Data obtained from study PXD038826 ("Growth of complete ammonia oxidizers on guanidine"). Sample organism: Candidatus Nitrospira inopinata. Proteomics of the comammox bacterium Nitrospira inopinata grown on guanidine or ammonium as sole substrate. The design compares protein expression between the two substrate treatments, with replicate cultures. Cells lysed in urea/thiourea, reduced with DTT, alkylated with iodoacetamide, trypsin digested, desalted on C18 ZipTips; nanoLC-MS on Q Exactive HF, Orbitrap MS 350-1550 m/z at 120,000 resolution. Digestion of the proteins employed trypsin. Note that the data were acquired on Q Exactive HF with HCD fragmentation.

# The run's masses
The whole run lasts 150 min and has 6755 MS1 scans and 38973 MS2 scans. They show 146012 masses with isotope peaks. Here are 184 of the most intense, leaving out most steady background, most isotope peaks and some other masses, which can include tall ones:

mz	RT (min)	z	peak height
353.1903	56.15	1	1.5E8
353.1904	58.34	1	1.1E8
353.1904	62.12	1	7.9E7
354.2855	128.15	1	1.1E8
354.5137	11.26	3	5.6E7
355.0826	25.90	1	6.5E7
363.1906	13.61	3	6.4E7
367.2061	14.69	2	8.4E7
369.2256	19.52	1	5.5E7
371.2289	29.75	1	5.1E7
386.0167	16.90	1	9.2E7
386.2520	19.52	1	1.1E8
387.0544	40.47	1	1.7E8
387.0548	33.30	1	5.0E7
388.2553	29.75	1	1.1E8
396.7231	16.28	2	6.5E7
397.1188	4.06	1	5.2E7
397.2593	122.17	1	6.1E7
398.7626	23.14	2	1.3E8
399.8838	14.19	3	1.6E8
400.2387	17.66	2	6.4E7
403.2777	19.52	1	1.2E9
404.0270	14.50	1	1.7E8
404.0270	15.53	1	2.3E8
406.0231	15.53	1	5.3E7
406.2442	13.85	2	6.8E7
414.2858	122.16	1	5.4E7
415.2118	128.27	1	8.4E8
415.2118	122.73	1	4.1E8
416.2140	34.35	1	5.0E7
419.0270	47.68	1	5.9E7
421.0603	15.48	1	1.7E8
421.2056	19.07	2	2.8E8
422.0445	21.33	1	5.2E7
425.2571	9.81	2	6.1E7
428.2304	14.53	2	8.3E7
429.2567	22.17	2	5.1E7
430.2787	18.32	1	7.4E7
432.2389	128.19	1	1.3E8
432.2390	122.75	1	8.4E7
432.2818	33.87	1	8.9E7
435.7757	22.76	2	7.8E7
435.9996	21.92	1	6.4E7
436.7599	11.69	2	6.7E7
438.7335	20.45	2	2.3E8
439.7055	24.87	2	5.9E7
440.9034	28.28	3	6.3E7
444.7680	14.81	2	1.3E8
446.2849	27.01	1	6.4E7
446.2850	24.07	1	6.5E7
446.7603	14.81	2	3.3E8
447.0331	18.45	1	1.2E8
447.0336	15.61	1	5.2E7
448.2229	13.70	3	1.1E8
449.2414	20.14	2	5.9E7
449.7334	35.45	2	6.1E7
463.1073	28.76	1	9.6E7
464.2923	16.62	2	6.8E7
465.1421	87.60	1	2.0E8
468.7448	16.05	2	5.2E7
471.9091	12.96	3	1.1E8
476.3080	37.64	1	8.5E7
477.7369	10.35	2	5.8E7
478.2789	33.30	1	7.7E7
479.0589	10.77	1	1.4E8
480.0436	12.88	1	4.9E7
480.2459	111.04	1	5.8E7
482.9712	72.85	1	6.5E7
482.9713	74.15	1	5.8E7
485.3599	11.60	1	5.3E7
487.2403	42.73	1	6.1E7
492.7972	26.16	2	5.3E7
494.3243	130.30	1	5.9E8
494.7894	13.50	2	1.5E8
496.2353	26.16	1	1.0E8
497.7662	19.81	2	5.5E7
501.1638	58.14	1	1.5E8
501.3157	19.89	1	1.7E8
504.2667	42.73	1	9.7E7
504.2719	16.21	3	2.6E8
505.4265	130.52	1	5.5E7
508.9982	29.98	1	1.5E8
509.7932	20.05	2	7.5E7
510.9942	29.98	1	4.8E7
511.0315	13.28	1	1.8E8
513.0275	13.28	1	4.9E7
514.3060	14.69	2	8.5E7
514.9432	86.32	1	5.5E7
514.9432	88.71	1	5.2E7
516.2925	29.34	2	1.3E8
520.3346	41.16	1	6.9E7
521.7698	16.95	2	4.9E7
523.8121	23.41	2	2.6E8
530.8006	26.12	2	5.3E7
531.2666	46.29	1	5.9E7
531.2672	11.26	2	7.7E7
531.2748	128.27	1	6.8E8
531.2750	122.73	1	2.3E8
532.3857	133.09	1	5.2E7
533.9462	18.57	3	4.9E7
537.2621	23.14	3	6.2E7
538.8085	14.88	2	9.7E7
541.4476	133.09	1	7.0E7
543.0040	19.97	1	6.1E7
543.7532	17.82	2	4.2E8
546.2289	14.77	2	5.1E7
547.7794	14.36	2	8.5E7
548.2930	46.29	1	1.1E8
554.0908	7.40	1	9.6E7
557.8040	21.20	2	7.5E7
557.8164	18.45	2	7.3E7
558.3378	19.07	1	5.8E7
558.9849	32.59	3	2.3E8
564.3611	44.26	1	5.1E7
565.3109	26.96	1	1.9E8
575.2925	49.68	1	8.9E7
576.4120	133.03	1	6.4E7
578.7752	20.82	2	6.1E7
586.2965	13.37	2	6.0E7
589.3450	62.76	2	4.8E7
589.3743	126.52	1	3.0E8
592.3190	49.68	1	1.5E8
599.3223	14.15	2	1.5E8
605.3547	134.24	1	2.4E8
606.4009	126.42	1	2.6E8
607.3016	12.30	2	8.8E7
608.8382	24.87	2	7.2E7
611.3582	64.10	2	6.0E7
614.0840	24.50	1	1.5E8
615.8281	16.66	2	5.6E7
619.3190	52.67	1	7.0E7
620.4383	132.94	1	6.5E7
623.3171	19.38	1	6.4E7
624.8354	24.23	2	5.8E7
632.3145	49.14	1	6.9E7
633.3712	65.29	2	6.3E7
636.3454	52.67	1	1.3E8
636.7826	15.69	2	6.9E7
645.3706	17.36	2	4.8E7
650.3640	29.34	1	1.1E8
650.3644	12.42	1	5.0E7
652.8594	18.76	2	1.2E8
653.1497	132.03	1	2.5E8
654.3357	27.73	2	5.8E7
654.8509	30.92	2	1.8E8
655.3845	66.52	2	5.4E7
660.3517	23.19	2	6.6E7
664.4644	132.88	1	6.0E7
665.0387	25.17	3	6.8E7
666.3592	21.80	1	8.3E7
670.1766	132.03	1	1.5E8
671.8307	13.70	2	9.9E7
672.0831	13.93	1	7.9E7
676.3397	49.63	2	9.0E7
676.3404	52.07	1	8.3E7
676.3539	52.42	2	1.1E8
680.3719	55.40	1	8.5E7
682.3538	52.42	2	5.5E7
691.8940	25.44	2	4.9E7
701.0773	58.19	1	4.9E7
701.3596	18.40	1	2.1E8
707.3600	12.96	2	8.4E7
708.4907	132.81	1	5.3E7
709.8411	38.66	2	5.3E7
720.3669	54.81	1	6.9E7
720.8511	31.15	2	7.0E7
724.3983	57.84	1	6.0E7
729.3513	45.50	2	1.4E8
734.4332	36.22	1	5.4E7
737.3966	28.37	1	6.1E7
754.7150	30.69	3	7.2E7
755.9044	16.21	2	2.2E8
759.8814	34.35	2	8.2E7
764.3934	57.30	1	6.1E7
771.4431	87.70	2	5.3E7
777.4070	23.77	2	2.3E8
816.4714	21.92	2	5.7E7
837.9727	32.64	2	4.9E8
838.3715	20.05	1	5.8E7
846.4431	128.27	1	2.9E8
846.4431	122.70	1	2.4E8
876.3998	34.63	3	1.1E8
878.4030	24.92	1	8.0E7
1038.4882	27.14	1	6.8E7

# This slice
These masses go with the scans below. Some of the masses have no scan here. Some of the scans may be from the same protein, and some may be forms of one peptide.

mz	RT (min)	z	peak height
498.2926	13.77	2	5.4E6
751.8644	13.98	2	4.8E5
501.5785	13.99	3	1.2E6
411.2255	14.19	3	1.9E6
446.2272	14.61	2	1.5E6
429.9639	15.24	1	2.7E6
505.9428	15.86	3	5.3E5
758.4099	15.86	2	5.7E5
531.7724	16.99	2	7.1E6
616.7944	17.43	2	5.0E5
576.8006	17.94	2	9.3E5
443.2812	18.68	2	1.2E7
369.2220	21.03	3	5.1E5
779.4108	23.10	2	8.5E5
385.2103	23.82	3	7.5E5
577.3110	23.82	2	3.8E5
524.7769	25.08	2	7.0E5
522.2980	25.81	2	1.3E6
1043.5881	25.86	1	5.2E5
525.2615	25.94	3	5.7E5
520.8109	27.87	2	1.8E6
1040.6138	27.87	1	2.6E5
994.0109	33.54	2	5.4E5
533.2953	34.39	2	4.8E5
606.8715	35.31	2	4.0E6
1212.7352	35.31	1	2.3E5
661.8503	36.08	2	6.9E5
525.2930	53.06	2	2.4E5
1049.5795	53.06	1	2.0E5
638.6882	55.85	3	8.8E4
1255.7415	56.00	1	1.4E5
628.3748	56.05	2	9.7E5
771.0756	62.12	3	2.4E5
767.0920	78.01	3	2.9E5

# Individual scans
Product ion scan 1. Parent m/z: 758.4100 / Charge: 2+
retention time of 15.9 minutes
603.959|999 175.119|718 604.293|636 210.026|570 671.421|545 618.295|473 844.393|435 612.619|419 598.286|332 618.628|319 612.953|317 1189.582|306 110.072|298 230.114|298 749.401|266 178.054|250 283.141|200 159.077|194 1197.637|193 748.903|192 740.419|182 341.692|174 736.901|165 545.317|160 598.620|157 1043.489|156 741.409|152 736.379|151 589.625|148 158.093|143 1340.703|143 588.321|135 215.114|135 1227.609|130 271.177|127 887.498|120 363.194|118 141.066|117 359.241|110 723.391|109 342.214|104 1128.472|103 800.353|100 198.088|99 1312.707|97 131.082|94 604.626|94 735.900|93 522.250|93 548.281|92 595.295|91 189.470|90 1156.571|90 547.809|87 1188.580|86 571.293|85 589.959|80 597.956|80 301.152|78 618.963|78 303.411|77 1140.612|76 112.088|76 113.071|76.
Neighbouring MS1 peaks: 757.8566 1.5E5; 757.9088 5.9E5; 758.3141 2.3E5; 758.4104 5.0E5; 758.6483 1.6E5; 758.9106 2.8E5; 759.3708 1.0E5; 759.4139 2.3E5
Shortlist:
* SAAAGGGRTDAQIALR picked at isotope +1 (confidence 99%)
Peak assignments:
mz,ion
112.088,imm. R-NH3
131.082,a2
141.066,b2-H2O
158.093,y1-NH3
159.077,b2
175.119,y1
230.114,b3
271.177,y2-NH3
283.141,b4-H2O
301.152,b4
342.214,y3-NH3
359.241,y3
522.250,b12++
671.421,y6
748.903,p-H2O++
749.401,p-H2O++ M+1
844.393,b10
887.498,y8
1043.489,b12
1140.612,y11-NH3
1156.571,b13
1197.637,y12-NH3
1227.609,b14
1312.707,a15
1340.703,b15

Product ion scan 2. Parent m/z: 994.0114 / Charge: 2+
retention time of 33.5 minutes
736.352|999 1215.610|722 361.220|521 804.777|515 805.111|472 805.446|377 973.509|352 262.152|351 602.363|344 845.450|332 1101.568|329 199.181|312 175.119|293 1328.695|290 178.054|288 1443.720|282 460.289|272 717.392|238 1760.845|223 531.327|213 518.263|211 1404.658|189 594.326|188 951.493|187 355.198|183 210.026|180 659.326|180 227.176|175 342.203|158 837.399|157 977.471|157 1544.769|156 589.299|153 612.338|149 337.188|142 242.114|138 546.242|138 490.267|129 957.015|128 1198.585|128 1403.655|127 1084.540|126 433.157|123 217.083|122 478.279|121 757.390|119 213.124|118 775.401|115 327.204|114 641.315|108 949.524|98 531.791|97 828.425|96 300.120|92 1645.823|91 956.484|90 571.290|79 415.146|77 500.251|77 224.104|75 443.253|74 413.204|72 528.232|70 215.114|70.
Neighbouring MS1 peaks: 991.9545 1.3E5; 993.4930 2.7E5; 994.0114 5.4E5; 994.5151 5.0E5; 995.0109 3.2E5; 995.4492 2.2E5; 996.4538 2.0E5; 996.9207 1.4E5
Shortlist:
* IIDTTDLNQQQDAAVVSR (confidence 99%)
Peak assignments:
mz,ion
175.119,y1
199.181,a2
217.083,internal DT
227.176,b2
262.152,y2
342.203,b3
361.220,y3
433.157,internal DTTD
443.253,b4
460.289,y4
531.327,y5
602.363,y6
641.315,b6-H2O
659.326,b6
717.392,y7
828.425,y8-NH3
845.450,y8
956.484,y9-NH3
973.509,y9
1084.540,y10-NH3
1101.568,y10
1198.585,y11-NH3
1215.610,y11
1328.695,y12
1443.720,y13
1544.769,y14
1645.823,y15
1760.845,y16

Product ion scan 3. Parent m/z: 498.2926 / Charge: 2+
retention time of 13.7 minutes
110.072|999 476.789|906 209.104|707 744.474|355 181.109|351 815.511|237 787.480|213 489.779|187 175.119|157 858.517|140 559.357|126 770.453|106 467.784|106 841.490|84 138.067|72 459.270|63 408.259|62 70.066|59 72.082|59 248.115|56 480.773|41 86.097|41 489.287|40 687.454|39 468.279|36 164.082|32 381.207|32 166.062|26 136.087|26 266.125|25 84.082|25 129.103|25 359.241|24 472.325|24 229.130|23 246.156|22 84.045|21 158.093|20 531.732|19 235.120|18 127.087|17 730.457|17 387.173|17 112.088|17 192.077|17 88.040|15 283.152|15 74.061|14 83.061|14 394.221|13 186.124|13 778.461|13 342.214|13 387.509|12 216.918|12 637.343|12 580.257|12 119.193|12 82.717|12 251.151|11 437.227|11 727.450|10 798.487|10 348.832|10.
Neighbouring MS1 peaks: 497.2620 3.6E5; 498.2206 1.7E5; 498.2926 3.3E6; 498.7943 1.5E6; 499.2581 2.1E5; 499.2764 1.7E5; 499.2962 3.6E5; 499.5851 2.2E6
Shortlist:
* HAGK[Carbamyl]SLLAR (confidence 90%)
Peak assignments:
mz,ion
86.097,imm. L/I
110.072,imm. H
112.088,imm. R-NH3
158.093,y1-NH3
175.119,y1
181.109,a2
209.104,b2
229.130,y2-NH3
246.156,y2
248.115,b3-H2O
266.125,b3
342.214,y3-NH3
359.241,y3
437.227,b4
472.325,y4
489.287,p-H2O++
489.779,p-NH3++
559.357,y5
637.343,b6
730.457,y6
770.453,y7-NH3
787.480,y7
841.490,y8-NH3
858.517,y8

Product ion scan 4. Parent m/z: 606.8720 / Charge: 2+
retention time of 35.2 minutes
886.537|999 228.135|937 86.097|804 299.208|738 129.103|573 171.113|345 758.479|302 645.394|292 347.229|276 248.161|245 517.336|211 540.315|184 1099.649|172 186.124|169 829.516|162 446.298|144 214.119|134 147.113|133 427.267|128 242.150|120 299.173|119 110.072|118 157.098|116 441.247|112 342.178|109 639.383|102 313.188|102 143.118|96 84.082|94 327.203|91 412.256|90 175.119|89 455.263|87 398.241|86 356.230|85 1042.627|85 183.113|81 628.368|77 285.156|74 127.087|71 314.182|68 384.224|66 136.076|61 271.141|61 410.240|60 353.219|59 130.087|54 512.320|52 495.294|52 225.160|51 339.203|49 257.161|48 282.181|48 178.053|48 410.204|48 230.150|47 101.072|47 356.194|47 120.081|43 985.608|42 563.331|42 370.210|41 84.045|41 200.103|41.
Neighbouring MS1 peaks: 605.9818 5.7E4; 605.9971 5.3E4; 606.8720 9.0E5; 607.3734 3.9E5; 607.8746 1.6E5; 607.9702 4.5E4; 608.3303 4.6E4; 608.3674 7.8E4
Shortlist:
* LGGVGAIQAVVTK (confidence 99%)
Peak assignments:
mz,ion
84.045,imm. Q-NH3
84.082,imm. K-NH3
86.097,imm. L/I
101.072,imm. Q
129.103,y1-H2O
130.087,y1-NH3
143.118,a2
147.113,y1
157.098,internal GV
171.113,b2
200.103,internal QA
214.119,internal GGV
228.135,b3
230.150,y2-H2O
242.150,internal IQ
248.161,y2
271.141,internal GGVG
285.156,internal GVGA
299.173,internal QAV
299.208,a4
313.188,internal AIQ
327.203,b4
347.229,y3
356.230,a5
370.210,internal GAIQ
384.224,b5
398.241,internal QAVV
412.256,internal IQAV
427.267,a6
446.298,y4
455.263,b6
517.336,y5
628.368,y6-NH3
645.394,y6
758.479,y7
829.516,y8
886.537,y9
985.608,y10
1042.627,y11
1099.649,y12

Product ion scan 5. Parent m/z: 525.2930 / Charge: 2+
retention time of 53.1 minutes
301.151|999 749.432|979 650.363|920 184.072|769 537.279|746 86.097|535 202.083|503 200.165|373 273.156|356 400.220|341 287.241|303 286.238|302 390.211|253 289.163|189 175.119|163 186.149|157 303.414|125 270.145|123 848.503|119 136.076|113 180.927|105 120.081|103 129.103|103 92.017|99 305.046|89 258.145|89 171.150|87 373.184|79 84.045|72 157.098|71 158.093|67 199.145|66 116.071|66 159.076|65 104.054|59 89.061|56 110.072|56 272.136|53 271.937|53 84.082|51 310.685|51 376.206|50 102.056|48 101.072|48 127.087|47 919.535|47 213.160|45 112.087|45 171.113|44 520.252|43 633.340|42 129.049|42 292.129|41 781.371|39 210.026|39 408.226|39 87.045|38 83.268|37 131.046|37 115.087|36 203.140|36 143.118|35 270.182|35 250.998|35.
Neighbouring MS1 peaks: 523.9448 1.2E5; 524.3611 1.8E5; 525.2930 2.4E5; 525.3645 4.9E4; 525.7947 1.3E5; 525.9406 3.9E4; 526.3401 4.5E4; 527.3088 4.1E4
Shortlist:
* [Carbamyl]-SAVVLFTGGR (confidence 90%)
Peak assignments:
mz,ion
86.097,imm. L/I
112.087,imm. R-NH3
120.081,imm. F
131.046,b1
143.118,internal AV-CO
158.093,y1-NH3
159.076,internal TG
171.113,internal AV
171.150,internal VV-CO
175.119,y1
184.072,b2-H2O
199.145,internal VV
202.083,b2
213.160,internal VL
270.182,internal AVV
272.136,y3-NH3
273.156,a3
289.163,y3
301.151,b3
373.184,y4-NH3
390.211,y4
400.220,b4
520.252,y5-NH3
537.279,y5
633.340,y6-NH3
650.363,y6
749.432,y7
848.503,y8
919.535,y9

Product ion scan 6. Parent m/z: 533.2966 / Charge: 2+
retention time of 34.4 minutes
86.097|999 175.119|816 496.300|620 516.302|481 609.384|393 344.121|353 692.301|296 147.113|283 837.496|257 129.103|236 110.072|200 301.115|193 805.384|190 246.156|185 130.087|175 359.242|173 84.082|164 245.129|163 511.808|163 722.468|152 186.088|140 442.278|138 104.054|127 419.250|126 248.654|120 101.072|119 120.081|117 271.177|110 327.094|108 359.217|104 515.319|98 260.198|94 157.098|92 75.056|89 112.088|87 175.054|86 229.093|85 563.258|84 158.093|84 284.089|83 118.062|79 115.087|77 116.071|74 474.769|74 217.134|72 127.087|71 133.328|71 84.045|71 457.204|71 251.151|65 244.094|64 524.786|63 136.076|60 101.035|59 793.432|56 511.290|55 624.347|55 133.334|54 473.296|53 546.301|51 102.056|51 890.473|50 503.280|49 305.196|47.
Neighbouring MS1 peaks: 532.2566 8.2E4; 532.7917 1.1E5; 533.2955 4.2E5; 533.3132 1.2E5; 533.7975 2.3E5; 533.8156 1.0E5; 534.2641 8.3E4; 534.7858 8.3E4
Shortlist:
* [Carbamyl]-GQDLIHLAR (confidence 90%)
Peak assignments:
mz,ion
84.045,imm. Q-NH3
86.097,imm. L/I
101.035,b1
101.072,imm. Q
110.072,imm. H
112.088,imm. R-NH3
158.093,y1-NH3
175.119,y1
229.093,b2
244.094,internal QD
246.156,y2
248.654,y4++
251.151,internal IH
305.196,y5++
327.094,b3-NH3
344.121,b3
359.242,y3
419.250,y7++
457.204,b4
474.769,y8-NH3++
496.300,y4
524.786,p-NH3++
609.384,y5
722.468,y6
837.496,y7

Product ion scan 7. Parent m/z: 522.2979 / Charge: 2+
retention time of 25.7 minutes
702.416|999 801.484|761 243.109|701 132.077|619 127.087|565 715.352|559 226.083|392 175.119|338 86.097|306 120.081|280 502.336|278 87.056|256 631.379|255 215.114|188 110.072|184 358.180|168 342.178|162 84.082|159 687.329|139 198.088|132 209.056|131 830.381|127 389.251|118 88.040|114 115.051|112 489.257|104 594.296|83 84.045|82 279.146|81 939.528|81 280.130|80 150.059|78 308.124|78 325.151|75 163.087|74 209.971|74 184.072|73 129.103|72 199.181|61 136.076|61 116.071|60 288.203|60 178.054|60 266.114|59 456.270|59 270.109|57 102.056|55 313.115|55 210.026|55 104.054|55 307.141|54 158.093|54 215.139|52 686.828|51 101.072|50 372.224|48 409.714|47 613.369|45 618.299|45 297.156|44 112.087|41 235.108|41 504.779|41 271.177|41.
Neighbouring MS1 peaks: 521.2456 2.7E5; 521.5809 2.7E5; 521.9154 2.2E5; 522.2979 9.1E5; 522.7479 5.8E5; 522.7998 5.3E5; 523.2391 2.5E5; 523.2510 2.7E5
Shortlist:
* NQVAELTLR (confidence 99%)
Peak assignments:
mz,ion
84.045,imm. E-H2O
86.097,imm. L/I
87.056,a1
101.072,imm. Q
102.056,imm. E
112.087,imm. R-NH3
158.093,y1-NH3
175.119,y1
215.114,a2
215.139,internal LT
226.083,b2-NH3
243.109,b2
271.177,y2-NH3
288.203,y2
325.151,b3-NH3
342.178,b3
372.224,y3-NH3
389.251,y3
456.270,y8-H2O++
502.336,y4
613.369,y5-H2O
631.379,y5
702.416,y6
801.484,y7

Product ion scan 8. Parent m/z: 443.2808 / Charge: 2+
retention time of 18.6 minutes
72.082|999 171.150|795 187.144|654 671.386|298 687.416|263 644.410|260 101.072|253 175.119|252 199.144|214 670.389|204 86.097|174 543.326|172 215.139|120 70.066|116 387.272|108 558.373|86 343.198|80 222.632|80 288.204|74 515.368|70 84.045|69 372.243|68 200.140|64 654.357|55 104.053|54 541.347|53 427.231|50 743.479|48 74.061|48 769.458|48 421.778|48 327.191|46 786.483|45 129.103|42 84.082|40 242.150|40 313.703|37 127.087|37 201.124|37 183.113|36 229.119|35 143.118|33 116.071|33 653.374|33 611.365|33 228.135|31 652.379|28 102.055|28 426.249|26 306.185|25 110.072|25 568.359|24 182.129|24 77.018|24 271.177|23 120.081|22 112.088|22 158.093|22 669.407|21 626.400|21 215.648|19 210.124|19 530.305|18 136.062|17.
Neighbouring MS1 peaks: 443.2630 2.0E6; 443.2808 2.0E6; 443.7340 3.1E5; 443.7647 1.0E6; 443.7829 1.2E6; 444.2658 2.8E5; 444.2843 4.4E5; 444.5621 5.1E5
Shortlist:
* VVEVLK[Carbamyl]R (confidence 75%)
* VVEVK[Carbamyl]LR (confidence 10%)
These differ by one swap of neighbours.
Peak assignments (top candidate):
mz,ion
72.082,imm. V
84.045,imm. E-H2O
86.097,imm. L/I
102.055,imm. E
112.088,imm. R-NH3
158.093,y1-NH3
171.150,a2
175.119,y1
199.144,b2
201.124,internal VE-CO
229.119,internal VE
271.177,y4-NH3++
541.347,y4-NH3
558.373,y4
669.407,y5-H2O
670.389,y5-NH3
687.416,y5
769.458,y6-NH3
786.483,y6

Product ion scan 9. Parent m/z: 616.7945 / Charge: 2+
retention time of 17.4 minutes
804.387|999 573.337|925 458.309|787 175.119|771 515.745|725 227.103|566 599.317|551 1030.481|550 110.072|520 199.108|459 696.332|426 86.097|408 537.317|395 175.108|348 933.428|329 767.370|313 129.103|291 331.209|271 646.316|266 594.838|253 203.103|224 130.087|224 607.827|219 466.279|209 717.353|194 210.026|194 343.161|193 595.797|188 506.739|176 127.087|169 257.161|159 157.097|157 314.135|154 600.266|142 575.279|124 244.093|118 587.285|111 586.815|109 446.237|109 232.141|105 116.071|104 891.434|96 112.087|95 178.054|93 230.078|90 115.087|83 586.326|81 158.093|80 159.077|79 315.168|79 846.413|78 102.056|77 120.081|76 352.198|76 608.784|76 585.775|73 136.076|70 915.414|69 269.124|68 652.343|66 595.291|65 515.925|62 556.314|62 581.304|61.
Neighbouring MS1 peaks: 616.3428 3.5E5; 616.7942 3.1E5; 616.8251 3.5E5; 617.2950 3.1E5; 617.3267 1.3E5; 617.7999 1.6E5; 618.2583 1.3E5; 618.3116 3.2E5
Shortlist:
* TTPESAAEDVGR (confidence 99%)
Peak assignments:
mz,ion
102.056,imm. E
112.087,imm. R-NH3
158.093,y1-NH3
175.108,a2
175.119,y1
203.103,b2
232.141,y2
314.135,internal PES
331.209,y3
446.237,y4
506.739,y10-H2O++
515.745,y10++
575.279,y5
646.316,y6
717.353,y7
804.387,y8
915.414,y9-H2O
933.428,y9
1030.481,y10

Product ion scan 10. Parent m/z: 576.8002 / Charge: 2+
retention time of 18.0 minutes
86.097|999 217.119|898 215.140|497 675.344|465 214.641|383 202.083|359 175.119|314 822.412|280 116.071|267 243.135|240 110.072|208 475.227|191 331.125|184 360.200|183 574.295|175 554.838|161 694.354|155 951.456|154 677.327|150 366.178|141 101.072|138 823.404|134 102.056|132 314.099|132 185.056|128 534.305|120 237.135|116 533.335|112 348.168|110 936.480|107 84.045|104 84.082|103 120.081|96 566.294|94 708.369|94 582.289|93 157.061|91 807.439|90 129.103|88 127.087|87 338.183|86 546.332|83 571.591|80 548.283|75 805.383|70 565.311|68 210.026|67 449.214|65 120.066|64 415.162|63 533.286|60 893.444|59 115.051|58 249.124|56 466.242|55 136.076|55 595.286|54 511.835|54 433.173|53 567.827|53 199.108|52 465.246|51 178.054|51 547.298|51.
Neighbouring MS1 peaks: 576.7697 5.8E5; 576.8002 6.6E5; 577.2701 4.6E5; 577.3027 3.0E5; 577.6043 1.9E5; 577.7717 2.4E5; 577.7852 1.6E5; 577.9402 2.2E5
Shortlist:
* IEQTVHVEPT (confidence 99%)
Peak assignments:
mz,ion
84.045,imm. E-H2O
86.097,imm. L/I
101.072,imm. Q
102.056,y1-H2O
110.072,imm. H
120.066,y1
199.108,y2-H2O
215.140,a2
217.119,y2
243.135,b2
338.183,internal TVH
348.168,internal HVE-H2O
366.178,internal HVE
465.246,internal VHVE
466.242,internal QTVH
582.289,y5
708.369,b6
807.439,b7
893.444,y8-NH3
936.480,b8

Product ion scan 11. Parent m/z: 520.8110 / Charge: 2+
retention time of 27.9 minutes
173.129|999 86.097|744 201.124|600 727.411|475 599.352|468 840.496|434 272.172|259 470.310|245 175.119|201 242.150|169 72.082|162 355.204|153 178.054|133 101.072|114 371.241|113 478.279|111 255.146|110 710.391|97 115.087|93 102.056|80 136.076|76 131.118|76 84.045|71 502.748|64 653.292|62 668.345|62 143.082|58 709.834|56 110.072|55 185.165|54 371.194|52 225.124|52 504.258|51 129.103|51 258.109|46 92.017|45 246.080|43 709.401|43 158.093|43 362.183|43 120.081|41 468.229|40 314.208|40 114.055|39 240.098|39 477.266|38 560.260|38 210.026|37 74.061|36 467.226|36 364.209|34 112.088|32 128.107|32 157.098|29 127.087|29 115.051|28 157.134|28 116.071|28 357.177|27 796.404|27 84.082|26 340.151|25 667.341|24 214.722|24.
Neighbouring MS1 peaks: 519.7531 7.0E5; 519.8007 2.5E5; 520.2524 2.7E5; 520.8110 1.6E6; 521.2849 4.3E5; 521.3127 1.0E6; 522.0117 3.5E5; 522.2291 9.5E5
Shortlist:
* TVIQEVVPR (confidence 99%)
Peak assignments:
mz,ion
72.082,imm. V
74.061,a1
84.045,imm. E-H2O
86.097,imm. L/I
101.072,imm. Q
102.056,imm. E
112.088,imm. R-NH3
158.093,y1-NH3
173.129,a2
175.119,y1
201.124,b2
240.098,internal QE-H2O
242.150,internal IQ
255.146,y2-NH3
258.109,internal QE
272.172,y2
314.208,b3
355.204,y6-H2O++
357.177,internal QEV
364.209,y6++
371.194,internal IQE
371.241,y3
470.310,y4
599.352,y5
709.401,y6-H2O
710.391,y6-NH3
727.411,y6
840.496,y7

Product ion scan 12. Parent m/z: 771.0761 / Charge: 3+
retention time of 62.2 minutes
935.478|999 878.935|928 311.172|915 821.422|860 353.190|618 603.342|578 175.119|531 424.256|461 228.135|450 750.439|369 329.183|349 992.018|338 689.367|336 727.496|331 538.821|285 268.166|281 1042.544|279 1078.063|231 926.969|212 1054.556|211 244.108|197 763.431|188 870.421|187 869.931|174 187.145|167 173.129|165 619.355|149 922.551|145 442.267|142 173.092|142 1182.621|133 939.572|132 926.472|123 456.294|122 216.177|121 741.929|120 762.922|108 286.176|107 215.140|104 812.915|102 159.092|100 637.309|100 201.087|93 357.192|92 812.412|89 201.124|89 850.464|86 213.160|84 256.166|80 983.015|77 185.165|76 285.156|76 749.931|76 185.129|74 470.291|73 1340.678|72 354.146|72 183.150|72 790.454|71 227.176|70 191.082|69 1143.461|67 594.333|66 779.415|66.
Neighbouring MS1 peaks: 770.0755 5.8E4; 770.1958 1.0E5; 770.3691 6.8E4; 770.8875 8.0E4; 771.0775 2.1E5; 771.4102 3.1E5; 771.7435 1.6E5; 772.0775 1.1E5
Shortlist:
* [Carbamyl]-LATLLDTYGDEHPDVILARR (confidence 90%)
Peak assignments:
mz,ion
173.092,internal AT
175.119,y1
185.129,internal LA
185.165,internal VI-CO
187.145,internal TL-CO
213.160,internal VI
215.140,internal TL
227.176,internal LL
228.135,b2
268.166,internal ATL-H2O
286.176,internal ATL
311.172,b3-H2O
329.183,b3
424.256,b4-H2O
442.267,b4
470.291,y8++
538.821,y9++
594.333,y10-H2O++
603.342,y10++
689.367,y12++
727.496,y6
812.412,y14-H2O++
812.915,y14-NH3++
821.422,y14++
869.931,y15-H2O++
870.421,y15-NH3++
878.935,y15++
922.551,y8-NH3
926.472,y16-H2O++
926.969,y16-NH3++
935.478,y16++
939.572,y8
983.015,y17-H2O++
992.018,y17++
1042.544,y18++
1078.063,y19++

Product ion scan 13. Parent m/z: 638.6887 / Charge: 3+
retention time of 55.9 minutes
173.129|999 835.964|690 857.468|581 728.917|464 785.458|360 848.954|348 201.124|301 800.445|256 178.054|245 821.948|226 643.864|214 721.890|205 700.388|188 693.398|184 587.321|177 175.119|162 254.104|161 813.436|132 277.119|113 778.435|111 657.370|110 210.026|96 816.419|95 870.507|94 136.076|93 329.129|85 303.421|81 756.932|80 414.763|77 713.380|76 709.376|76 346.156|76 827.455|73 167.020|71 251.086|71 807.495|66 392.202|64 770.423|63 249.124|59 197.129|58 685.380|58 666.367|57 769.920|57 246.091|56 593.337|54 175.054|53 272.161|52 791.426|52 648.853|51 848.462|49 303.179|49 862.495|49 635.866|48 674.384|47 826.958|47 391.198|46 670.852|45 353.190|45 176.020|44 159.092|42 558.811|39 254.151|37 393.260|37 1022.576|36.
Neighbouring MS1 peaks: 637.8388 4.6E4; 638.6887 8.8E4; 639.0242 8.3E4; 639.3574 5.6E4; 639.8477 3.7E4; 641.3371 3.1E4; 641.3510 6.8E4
Shortlist:
* SIASLEQELDRVVK[Carbamyl]AGR (confidence 80%)
Peak assignments:
mz,ion
173.129,a2
175.119,y1
201.124,b2
254.151,b3-H2O
272.161,b3
303.179,y3
414.763,y7++
593.337,y10++
648.853,y11-NH3++
657.370,y11++
713.380,y12-NH3++
721.890,y12++
769.920,y13-NH3++
770.423,y13-NH3++ M+1
778.435,y13++
813.436,y14-NH3++
821.948,y14++
848.462,y15-H2O++
848.954,y15-NH3++
857.468,y15++

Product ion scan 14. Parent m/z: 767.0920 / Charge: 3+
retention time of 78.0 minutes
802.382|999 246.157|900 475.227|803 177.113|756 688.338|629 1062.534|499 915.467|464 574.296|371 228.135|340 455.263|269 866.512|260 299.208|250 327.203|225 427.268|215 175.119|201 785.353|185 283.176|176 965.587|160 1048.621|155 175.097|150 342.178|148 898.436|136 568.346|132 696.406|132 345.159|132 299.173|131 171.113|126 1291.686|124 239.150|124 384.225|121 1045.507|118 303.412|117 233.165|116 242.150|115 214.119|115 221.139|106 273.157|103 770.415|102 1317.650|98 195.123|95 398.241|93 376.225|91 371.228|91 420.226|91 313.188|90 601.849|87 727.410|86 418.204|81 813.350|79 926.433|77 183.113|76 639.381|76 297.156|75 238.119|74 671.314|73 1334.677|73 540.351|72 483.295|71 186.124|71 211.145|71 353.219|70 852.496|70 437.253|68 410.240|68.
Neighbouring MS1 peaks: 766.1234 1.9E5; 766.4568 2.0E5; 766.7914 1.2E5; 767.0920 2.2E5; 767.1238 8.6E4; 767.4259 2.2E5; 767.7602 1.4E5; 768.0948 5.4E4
Shortlist: unknown

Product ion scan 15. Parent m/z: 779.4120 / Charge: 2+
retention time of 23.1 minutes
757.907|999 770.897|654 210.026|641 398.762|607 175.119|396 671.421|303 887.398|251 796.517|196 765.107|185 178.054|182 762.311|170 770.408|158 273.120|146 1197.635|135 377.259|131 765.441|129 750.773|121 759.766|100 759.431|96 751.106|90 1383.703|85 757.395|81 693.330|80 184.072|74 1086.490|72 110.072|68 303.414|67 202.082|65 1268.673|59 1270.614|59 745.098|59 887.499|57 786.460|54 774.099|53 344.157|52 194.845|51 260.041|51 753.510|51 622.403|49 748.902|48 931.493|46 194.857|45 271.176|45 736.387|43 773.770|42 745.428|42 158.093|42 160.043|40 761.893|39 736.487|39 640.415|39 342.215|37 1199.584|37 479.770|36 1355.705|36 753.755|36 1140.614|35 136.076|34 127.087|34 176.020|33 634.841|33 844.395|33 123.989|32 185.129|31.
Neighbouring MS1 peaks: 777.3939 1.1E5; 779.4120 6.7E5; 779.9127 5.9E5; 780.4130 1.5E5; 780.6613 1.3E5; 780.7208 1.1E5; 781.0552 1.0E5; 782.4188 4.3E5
Shortlist:
* [Carbamyl]-SAAAGGGRTDAQIALR (confidence 85%)
Peak assignments:
mz,ion
158.093,y1-NH3
175.119,y1
184.072,b2-H2O
202.082,b2
271.176,y2-NH3
273.120,b3
342.215,y3-NH3
344.157,b4
634.841,y13-NH3++
671.421,y6
770.408,p-H2O++
770.897,p-NH3++
887.398,b10
887.499,y8
1086.490,b12
1140.614,y11-NH3
1197.635,y12-NH3
1199.584,b13
1268.673,y13-NH3
1270.614,b14
1355.705,a15
1383.703,b15

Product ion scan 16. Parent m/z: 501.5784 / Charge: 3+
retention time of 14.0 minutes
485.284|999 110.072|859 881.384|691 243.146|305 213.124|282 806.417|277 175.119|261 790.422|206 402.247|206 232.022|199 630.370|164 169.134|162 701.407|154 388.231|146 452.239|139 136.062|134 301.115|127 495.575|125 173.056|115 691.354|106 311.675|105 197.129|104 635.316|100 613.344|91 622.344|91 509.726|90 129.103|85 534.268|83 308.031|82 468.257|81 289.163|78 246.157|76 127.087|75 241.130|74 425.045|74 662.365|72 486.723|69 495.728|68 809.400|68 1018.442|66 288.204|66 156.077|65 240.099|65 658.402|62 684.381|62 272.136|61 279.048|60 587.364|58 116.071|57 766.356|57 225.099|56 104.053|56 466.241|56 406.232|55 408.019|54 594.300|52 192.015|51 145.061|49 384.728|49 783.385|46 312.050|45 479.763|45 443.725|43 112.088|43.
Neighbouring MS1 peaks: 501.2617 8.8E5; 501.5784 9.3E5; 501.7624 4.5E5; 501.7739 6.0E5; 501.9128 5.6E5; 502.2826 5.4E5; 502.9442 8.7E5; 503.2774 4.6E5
Shortlist:
* TRFETMDHPVNR (confidence 99%)
Peak assignments:
mz,ion
104.053,imm. M
110.072,imm. H
112.088,imm. R-NH3
169.134,internal PV-CO
175.119,y1
197.129,internal PV
241.130,b2-NH3
243.146,y4++
272.136,y2-NH3
289.163,y2
311.675,y5++
388.231,y3
468.257,y4-NH3
485.284,y4
495.575,p-H2O+++
509.726,b8++
534.268,b4
622.344,y5
635.316,b5
766.356,b6
881.384,b7
1018.442,b8

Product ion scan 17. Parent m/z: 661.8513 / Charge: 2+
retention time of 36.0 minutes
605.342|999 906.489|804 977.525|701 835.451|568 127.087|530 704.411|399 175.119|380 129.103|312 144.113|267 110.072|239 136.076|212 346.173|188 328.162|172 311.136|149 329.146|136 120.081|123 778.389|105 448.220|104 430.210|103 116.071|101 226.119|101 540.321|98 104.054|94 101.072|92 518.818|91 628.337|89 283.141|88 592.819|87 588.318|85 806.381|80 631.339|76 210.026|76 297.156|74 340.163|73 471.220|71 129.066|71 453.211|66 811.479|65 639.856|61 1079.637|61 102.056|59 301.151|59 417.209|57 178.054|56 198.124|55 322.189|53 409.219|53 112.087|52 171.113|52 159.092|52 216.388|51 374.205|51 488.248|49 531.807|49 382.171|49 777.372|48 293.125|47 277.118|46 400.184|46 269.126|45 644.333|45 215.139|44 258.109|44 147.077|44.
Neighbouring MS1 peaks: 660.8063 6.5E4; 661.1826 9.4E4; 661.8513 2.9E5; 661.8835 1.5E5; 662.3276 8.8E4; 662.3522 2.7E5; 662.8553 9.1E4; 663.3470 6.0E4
Shortlist:
* SSK[Carbamyl]AAMVPVSFR (confidence 75%)
* [Carbamyl]-SSKAAMVPVSFR (confidence 15%)
The doubt is over which residue is modified.
Peak assignments (top candidate):
mz,ion
104.054,imm. M
112.087,imm. R-NH3
120.081,imm. F
147.077,a2
175.119,y1
322.189,y2
328.162,b3-H2O
329.146,b3-NH3
346.173,b3
400.184,b4-NH3
409.219,y3
417.209,b4
471.220,b5-NH3
488.248,b5
588.318,y5-NH3
605.342,y5
704.411,y6
835.451,y7
906.489,y8
977.525,y9

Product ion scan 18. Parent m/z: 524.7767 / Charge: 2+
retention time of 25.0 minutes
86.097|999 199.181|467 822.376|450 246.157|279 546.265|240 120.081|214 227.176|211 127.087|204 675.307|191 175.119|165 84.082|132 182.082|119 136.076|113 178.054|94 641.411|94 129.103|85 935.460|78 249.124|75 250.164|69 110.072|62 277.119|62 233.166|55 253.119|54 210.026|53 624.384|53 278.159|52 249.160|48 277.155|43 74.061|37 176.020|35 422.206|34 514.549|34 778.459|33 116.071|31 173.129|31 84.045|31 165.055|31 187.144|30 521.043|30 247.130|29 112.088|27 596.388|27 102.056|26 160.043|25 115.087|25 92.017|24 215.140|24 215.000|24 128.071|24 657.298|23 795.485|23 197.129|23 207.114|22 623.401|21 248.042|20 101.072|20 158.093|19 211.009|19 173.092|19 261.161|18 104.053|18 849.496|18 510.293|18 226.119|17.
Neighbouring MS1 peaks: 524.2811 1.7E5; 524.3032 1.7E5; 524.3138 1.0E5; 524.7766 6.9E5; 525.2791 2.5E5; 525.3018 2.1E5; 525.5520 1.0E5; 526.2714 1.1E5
Shortlist:
* ILFEGQDAR (confidence 99%)
Peak assignments:
mz,ion
84.045,imm. E-H2O
86.097,imm. L/I
101.072,imm. Q
102.056,imm. E
112.088,imm. R-NH3
120.081,imm. F
158.093,y1-NH3
175.119,y1
199.181,a2
227.176,b2
233.166,internal LF-CO
246.157,y2
249.124,internal FE-CO
261.161,internal LF
277.119,internal FE
546.265,y5
657.298,y6-H2O
675.307,y6
822.376,y7
935.460,y8

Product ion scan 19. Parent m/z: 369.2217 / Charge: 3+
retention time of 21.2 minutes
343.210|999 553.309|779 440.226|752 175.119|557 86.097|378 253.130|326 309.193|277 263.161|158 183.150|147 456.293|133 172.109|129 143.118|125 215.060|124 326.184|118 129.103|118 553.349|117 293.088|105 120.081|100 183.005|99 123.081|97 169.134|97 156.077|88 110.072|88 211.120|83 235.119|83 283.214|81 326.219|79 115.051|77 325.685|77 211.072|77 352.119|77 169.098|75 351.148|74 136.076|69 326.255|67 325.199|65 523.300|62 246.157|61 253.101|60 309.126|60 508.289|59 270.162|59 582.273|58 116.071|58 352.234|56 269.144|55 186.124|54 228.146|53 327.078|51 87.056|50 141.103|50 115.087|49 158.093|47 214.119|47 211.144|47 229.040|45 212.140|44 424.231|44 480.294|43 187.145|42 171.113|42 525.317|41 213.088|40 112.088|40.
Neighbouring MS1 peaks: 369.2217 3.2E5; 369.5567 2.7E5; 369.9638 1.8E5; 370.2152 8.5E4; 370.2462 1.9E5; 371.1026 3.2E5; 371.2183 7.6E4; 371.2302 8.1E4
Shortlist:
* ARPDLPLPAR (confidence 99%)
Peak assignments:
mz,ion
86.097,imm. L/I
112.088,imm. R-NH3
141.103,internal PA-CO
158.093,y1-NH3
169.098,internal PA
172.109,y3++
175.119,y1
183.150,internal LP-CO
211.120,b2-NH3
211.144,internal LP
213.088,internal PD
228.146,b2
246.157,y2
325.199,b3
325.685,b6++
326.184,y3-NH3
343.210,y3
440.226,b4
456.293,y4
525.317,a5
553.309,b5
553.349,y5

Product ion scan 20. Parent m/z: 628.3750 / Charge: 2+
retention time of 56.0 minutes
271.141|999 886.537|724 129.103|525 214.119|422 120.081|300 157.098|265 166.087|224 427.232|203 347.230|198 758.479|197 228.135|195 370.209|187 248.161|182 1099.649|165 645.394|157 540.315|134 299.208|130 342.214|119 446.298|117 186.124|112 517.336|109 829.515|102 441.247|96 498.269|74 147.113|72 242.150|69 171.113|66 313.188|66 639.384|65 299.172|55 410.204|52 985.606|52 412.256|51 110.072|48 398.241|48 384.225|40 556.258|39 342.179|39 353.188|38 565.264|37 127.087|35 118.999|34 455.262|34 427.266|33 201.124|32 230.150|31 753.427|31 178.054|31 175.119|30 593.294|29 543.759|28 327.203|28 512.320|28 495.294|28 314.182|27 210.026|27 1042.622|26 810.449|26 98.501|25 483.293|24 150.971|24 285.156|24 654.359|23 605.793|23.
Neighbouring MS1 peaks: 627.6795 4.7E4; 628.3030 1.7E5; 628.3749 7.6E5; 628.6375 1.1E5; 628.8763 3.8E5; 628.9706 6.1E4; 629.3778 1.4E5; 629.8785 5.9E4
Against scan 4, this peptide measures about 43.01 Da heavier. The peaks in common include that scan's y5, y6, y7, y8, y9, y10, y11 and y12. Moved by the same mass: scan 4's b2 to 214.119, b3 to 271.141, b4 to 370.209, b5 to 427.232, b6 to 498.269.
Shortlist:
* [Carbamyl]-LGGVGAIQAVVTK (confidence 90%)
Peak assignments:
mz,ion
129.103,a1
147.113,y1
157.098,b1
171.113,internal AV
186.124,a2
201.124,internal VT
214.119,b2
228.135,internal VGA
230.150,y2-H2O
242.150,internal IQ
248.161,y2
271.141,b3
285.156,internal GVGA
299.172,internal QAV
313.188,internal AIQ
342.214,a4
347.230,y3
370.209,b4
384.225,internal AIQA
398.241,internal QAVV
412.256,internal IQAV
427.232,b5
446.298,y4
498.269,b6
517.336,y5
645.394,y6
758.479,y7
810.449,b9
829.515,y8
886.537,y9
985.606,y10
1042.622,y11
1099.649,y12

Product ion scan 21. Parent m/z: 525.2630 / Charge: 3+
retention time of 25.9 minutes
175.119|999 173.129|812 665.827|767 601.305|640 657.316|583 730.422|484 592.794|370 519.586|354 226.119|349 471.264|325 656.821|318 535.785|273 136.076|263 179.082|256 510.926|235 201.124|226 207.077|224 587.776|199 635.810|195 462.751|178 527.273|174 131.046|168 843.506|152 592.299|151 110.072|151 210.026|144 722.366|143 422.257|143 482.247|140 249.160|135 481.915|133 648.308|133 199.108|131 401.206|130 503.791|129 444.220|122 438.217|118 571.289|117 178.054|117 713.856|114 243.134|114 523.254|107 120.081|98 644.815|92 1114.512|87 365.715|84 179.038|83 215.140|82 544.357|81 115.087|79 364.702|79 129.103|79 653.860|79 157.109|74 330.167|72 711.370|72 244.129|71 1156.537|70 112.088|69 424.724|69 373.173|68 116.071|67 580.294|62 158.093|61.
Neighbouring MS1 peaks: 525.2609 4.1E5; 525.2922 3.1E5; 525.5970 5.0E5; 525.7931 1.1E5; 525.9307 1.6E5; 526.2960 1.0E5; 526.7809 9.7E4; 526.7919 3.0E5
Shortlist:
* [Carbamyl]-SLEMEGRPWNRR (confidence 90%)
Peak assignments:
mz,ion
112.088,imm. R-NH3
131.046,b1
157.109,y1-H2O
158.093,y1-NH3
175.119,y1
215.140,internal LE-CO
226.119,b2-H2O
243.134,internal LE
244.129,b2
364.702,y5++
373.173,b3
401.206,y9+++
444.220,y10+++
462.751,y7-NH3++
471.264,y7++
481.915,y11+++
482.247,y11+++ M+1
519.586,p-NH3+++
527.273,y8-NH3++
535.785,y8++
592.299,y9-H2O++
592.794,y9-NH3++
601.305,y9++
656.821,y10-H2O++
657.316,y10-NH3++
665.827,y10++
711.370,y5-NH3
713.856,y11-NH3++
722.366,y11++

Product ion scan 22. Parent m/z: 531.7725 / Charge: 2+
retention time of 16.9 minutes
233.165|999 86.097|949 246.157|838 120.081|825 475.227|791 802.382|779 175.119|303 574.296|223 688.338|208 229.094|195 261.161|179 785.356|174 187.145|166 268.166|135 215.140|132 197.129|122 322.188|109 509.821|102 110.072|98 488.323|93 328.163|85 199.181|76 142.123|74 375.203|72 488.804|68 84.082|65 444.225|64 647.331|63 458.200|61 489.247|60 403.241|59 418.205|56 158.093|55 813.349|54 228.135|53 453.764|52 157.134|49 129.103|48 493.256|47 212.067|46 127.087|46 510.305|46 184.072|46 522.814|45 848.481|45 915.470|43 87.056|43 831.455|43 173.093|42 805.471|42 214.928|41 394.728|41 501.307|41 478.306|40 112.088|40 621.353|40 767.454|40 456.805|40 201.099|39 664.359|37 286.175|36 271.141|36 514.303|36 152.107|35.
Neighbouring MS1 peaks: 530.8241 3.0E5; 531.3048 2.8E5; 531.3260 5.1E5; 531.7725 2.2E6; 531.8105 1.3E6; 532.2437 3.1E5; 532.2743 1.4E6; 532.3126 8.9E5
Shortlist:
* FINNVGGDAR (confidence 99%)
Peak assignments:
mz,ion
86.097,imm. L/I
87.056,imm. N
112.088,imm. R-NH3
120.081,imm. F
158.093,y1-NH3
175.119,y1
201.099,internal NN-CO
228.135,internal IN
229.094,internal NN
233.165,a2
246.157,y2
261.161,b2
271.141,internal NVG
328.163,internal NNV
375.203,b3
418.205,y4
458.200,y5-NH3
475.227,y5
489.247,b4
574.296,y6
688.338,y7
785.356,y8-NH3
802.382,y8
915.470,y9

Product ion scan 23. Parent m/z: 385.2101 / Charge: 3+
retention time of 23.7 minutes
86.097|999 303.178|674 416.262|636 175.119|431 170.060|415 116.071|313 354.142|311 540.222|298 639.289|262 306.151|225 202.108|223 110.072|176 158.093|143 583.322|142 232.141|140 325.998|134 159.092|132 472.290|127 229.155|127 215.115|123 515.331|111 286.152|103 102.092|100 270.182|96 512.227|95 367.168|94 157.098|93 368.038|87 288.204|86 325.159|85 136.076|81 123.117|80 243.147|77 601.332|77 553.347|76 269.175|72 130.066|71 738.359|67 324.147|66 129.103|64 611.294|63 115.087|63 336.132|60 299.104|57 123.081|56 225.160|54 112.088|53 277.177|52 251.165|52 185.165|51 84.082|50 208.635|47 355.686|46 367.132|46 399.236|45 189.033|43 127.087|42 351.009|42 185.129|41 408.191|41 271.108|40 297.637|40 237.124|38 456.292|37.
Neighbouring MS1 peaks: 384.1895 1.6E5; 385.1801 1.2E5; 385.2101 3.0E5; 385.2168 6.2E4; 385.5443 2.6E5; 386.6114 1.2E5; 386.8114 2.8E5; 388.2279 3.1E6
Shortlist:
* SEHWVVIAGR (confidence 99%)
Peak assignments:
mz,ion
86.097,imm. L/I
110.072,imm. H
112.088,imm. R-NH3
158.093,y1-NH3
159.092,imm. W
175.119,y1
185.129,internal IA
208.635,y4++
215.115,y2-NH3
232.141,y2
286.152,y3-NH3
303.178,y3
324.147,internal HW
336.132,b3-H2O
354.142,b3
399.236,y4-NH3
416.262,y4
512.227,a4
515.331,y5
540.222,b4
611.294,a5
639.289,b5
738.359,b6

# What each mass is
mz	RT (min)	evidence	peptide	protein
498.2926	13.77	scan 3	HAGK[Carbamyl]SLLAR	cysNC
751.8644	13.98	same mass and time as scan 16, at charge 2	TRFETMDHPVNR	Alginate export domain-containing protein (A0A0S4L082)
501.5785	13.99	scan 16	TRFETMDHPVNR	Alginate export domain-containing protein (A0A0S4L082)
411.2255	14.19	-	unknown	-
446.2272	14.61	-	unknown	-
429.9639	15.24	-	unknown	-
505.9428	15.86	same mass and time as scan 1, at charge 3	SAAAGGGRTDAQIALR picked at isotope +1	Alginate export domain-containing protein (A0A0S4L082)
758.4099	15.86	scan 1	SAAAGGGRTDAQIALR picked at isotope +1	Alginate export domain-containing protein (A0A0S4L082)
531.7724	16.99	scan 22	FINNVGGDAR	Group 1 truncated hemoglobin (A0A0S4KUQ2)
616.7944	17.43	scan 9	TTPESAAEDVGR	Glycoside hydrolase, family 57 (A0A0S4KKV4)
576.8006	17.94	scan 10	IEQTVHVEPT	Putative Lipopolysaccharide biosynthesis protein (A0A0S4KLZ3)
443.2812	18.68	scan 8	VVEVLK[Carbamyl]R (uncertain)	cpsB, if the peptide is right
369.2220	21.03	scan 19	ARPDLPLPAR	Glycoside hydrolase, family 57 (A0A0S4KKV4)
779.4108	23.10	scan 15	[Carbamyl]-SAAAGGGRTDAQIALR	Alginate export domain-containing protein (A0A0S4L082)
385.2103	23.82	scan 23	SEHWVVIAGR	cpsB
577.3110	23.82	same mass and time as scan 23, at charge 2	SEHWVVIAGR	cpsB
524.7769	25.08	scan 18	ILFEGQDAR	Alginate export domain-containing protein (A0A0S4L082)
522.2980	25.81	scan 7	NQVAELTLR	cysNC
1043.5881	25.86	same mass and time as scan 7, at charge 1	NQVAELTLR	cysNC
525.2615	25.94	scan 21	[Carbamyl]-SLEMEGRPWNRR	Glycoside hydrolase, family 57 (A0A0S4KKV4)
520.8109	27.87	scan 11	TVIQEVVPR	Glycoside hydrolase, family 57 (A0A0S4KKV4)
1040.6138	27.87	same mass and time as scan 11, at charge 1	TVIQEVVPR	Glycoside hydrolase, family 57 (A0A0S4KKV4)
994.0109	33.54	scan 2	IIDTTDLNQQQDAAVVSR	cysNC
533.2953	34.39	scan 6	[Carbamyl]-GQDLIHLAR	Glycoside hydrolase, family 57 (A0A0S4KKV4)
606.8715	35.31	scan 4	LGGVGAIQAVVTK	Group 1 truncated hemoglobin (A0A0S4KUQ2)
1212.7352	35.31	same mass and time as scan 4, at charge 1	LGGVGAIQAVVTK	Group 1 truncated hemoglobin (A0A0S4KUQ2)
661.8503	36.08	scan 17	SSK[Carbamyl]AAMVPVSFR (site uncertain)	cpsB
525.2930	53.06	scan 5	[Carbamyl]-SAVVLFTGGR	cysNC
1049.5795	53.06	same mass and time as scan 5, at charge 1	[Carbamyl]-SAVVLFTGGR	cysNC
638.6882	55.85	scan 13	SIASLEQELDRVVK[Carbamyl]AGR (uncertain)	Putative Lipopolysaccharide biosynthesis protein (A0A0S4KLZ3), if the peptide is right
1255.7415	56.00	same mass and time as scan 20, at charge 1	[Carbamyl]-LGGVGAIQAVVTK	Group 1 truncated hemoglobin (A0A0S4KUQ2)
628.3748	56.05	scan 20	[Carbamyl]-LGGVGAIQAVVTK	Group 1 truncated hemoglobin (A0A0S4KUQ2)
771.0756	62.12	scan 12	[Carbamyl]-LATLLDTYGDEHPDVILARR	Putative Lipopolysaccharide biosynthesis protein (A0A0S4KLZ3)
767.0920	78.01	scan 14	unknown	-

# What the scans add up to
- Scans 1, 15, 16 and 18: 3 peptides of Alginate export domain-containing protein (NITINOP_3183, A0A0S4L082, Candidatus Nitrospira). These scans cover residues 133-160 and 175-183 of its 536 residues.
- Scans 2, 3, 5 and 7: 4 peptides of sulfate adenylyltransferase (cysNC, A0A0S4KP79, Candidatus Nitrospira). These scans cover residues 362-388 and 461-479 of its 621 residues.
- Scans 4, 20 and 22: 2 peptides of Group 1 truncated hemoglobin (NITINOP_3147, A0A0S4KUQ2, Candidatus Nitrospira). These scans cover residues 36-58 of its 147 residues.
- Scans 6, 9, 11, 19 and 21: 5 peptides of Glycoside hydrolase, family 57 (NITINOP_0006, A0A0S4KKV4, Candidatus Nitrospira). These scans cover residues 128-136, 190-198, 232-241, 303-314 and 350-361 of its 734 residues.
- Scans 10 and 12: 2 peptides of Putative Lipopolysaccharide biosynthesis protein (NITINOP_0407, A0A0S4KLZ3, Candidatus Nitrospira). These scans cover residues 334-353 and 417-426 of its 585 residues. Scan 13 may belong here too.
- Scans 17 and 23: 2 peptides of mannose-1-phosphate guanylyltransferase (cpsB, A0A0S4KVD1, Candidatus Nitrospira). These scans cover residues 277-288 and 419-428 of its 494 residues. Scan 8 may belong here too.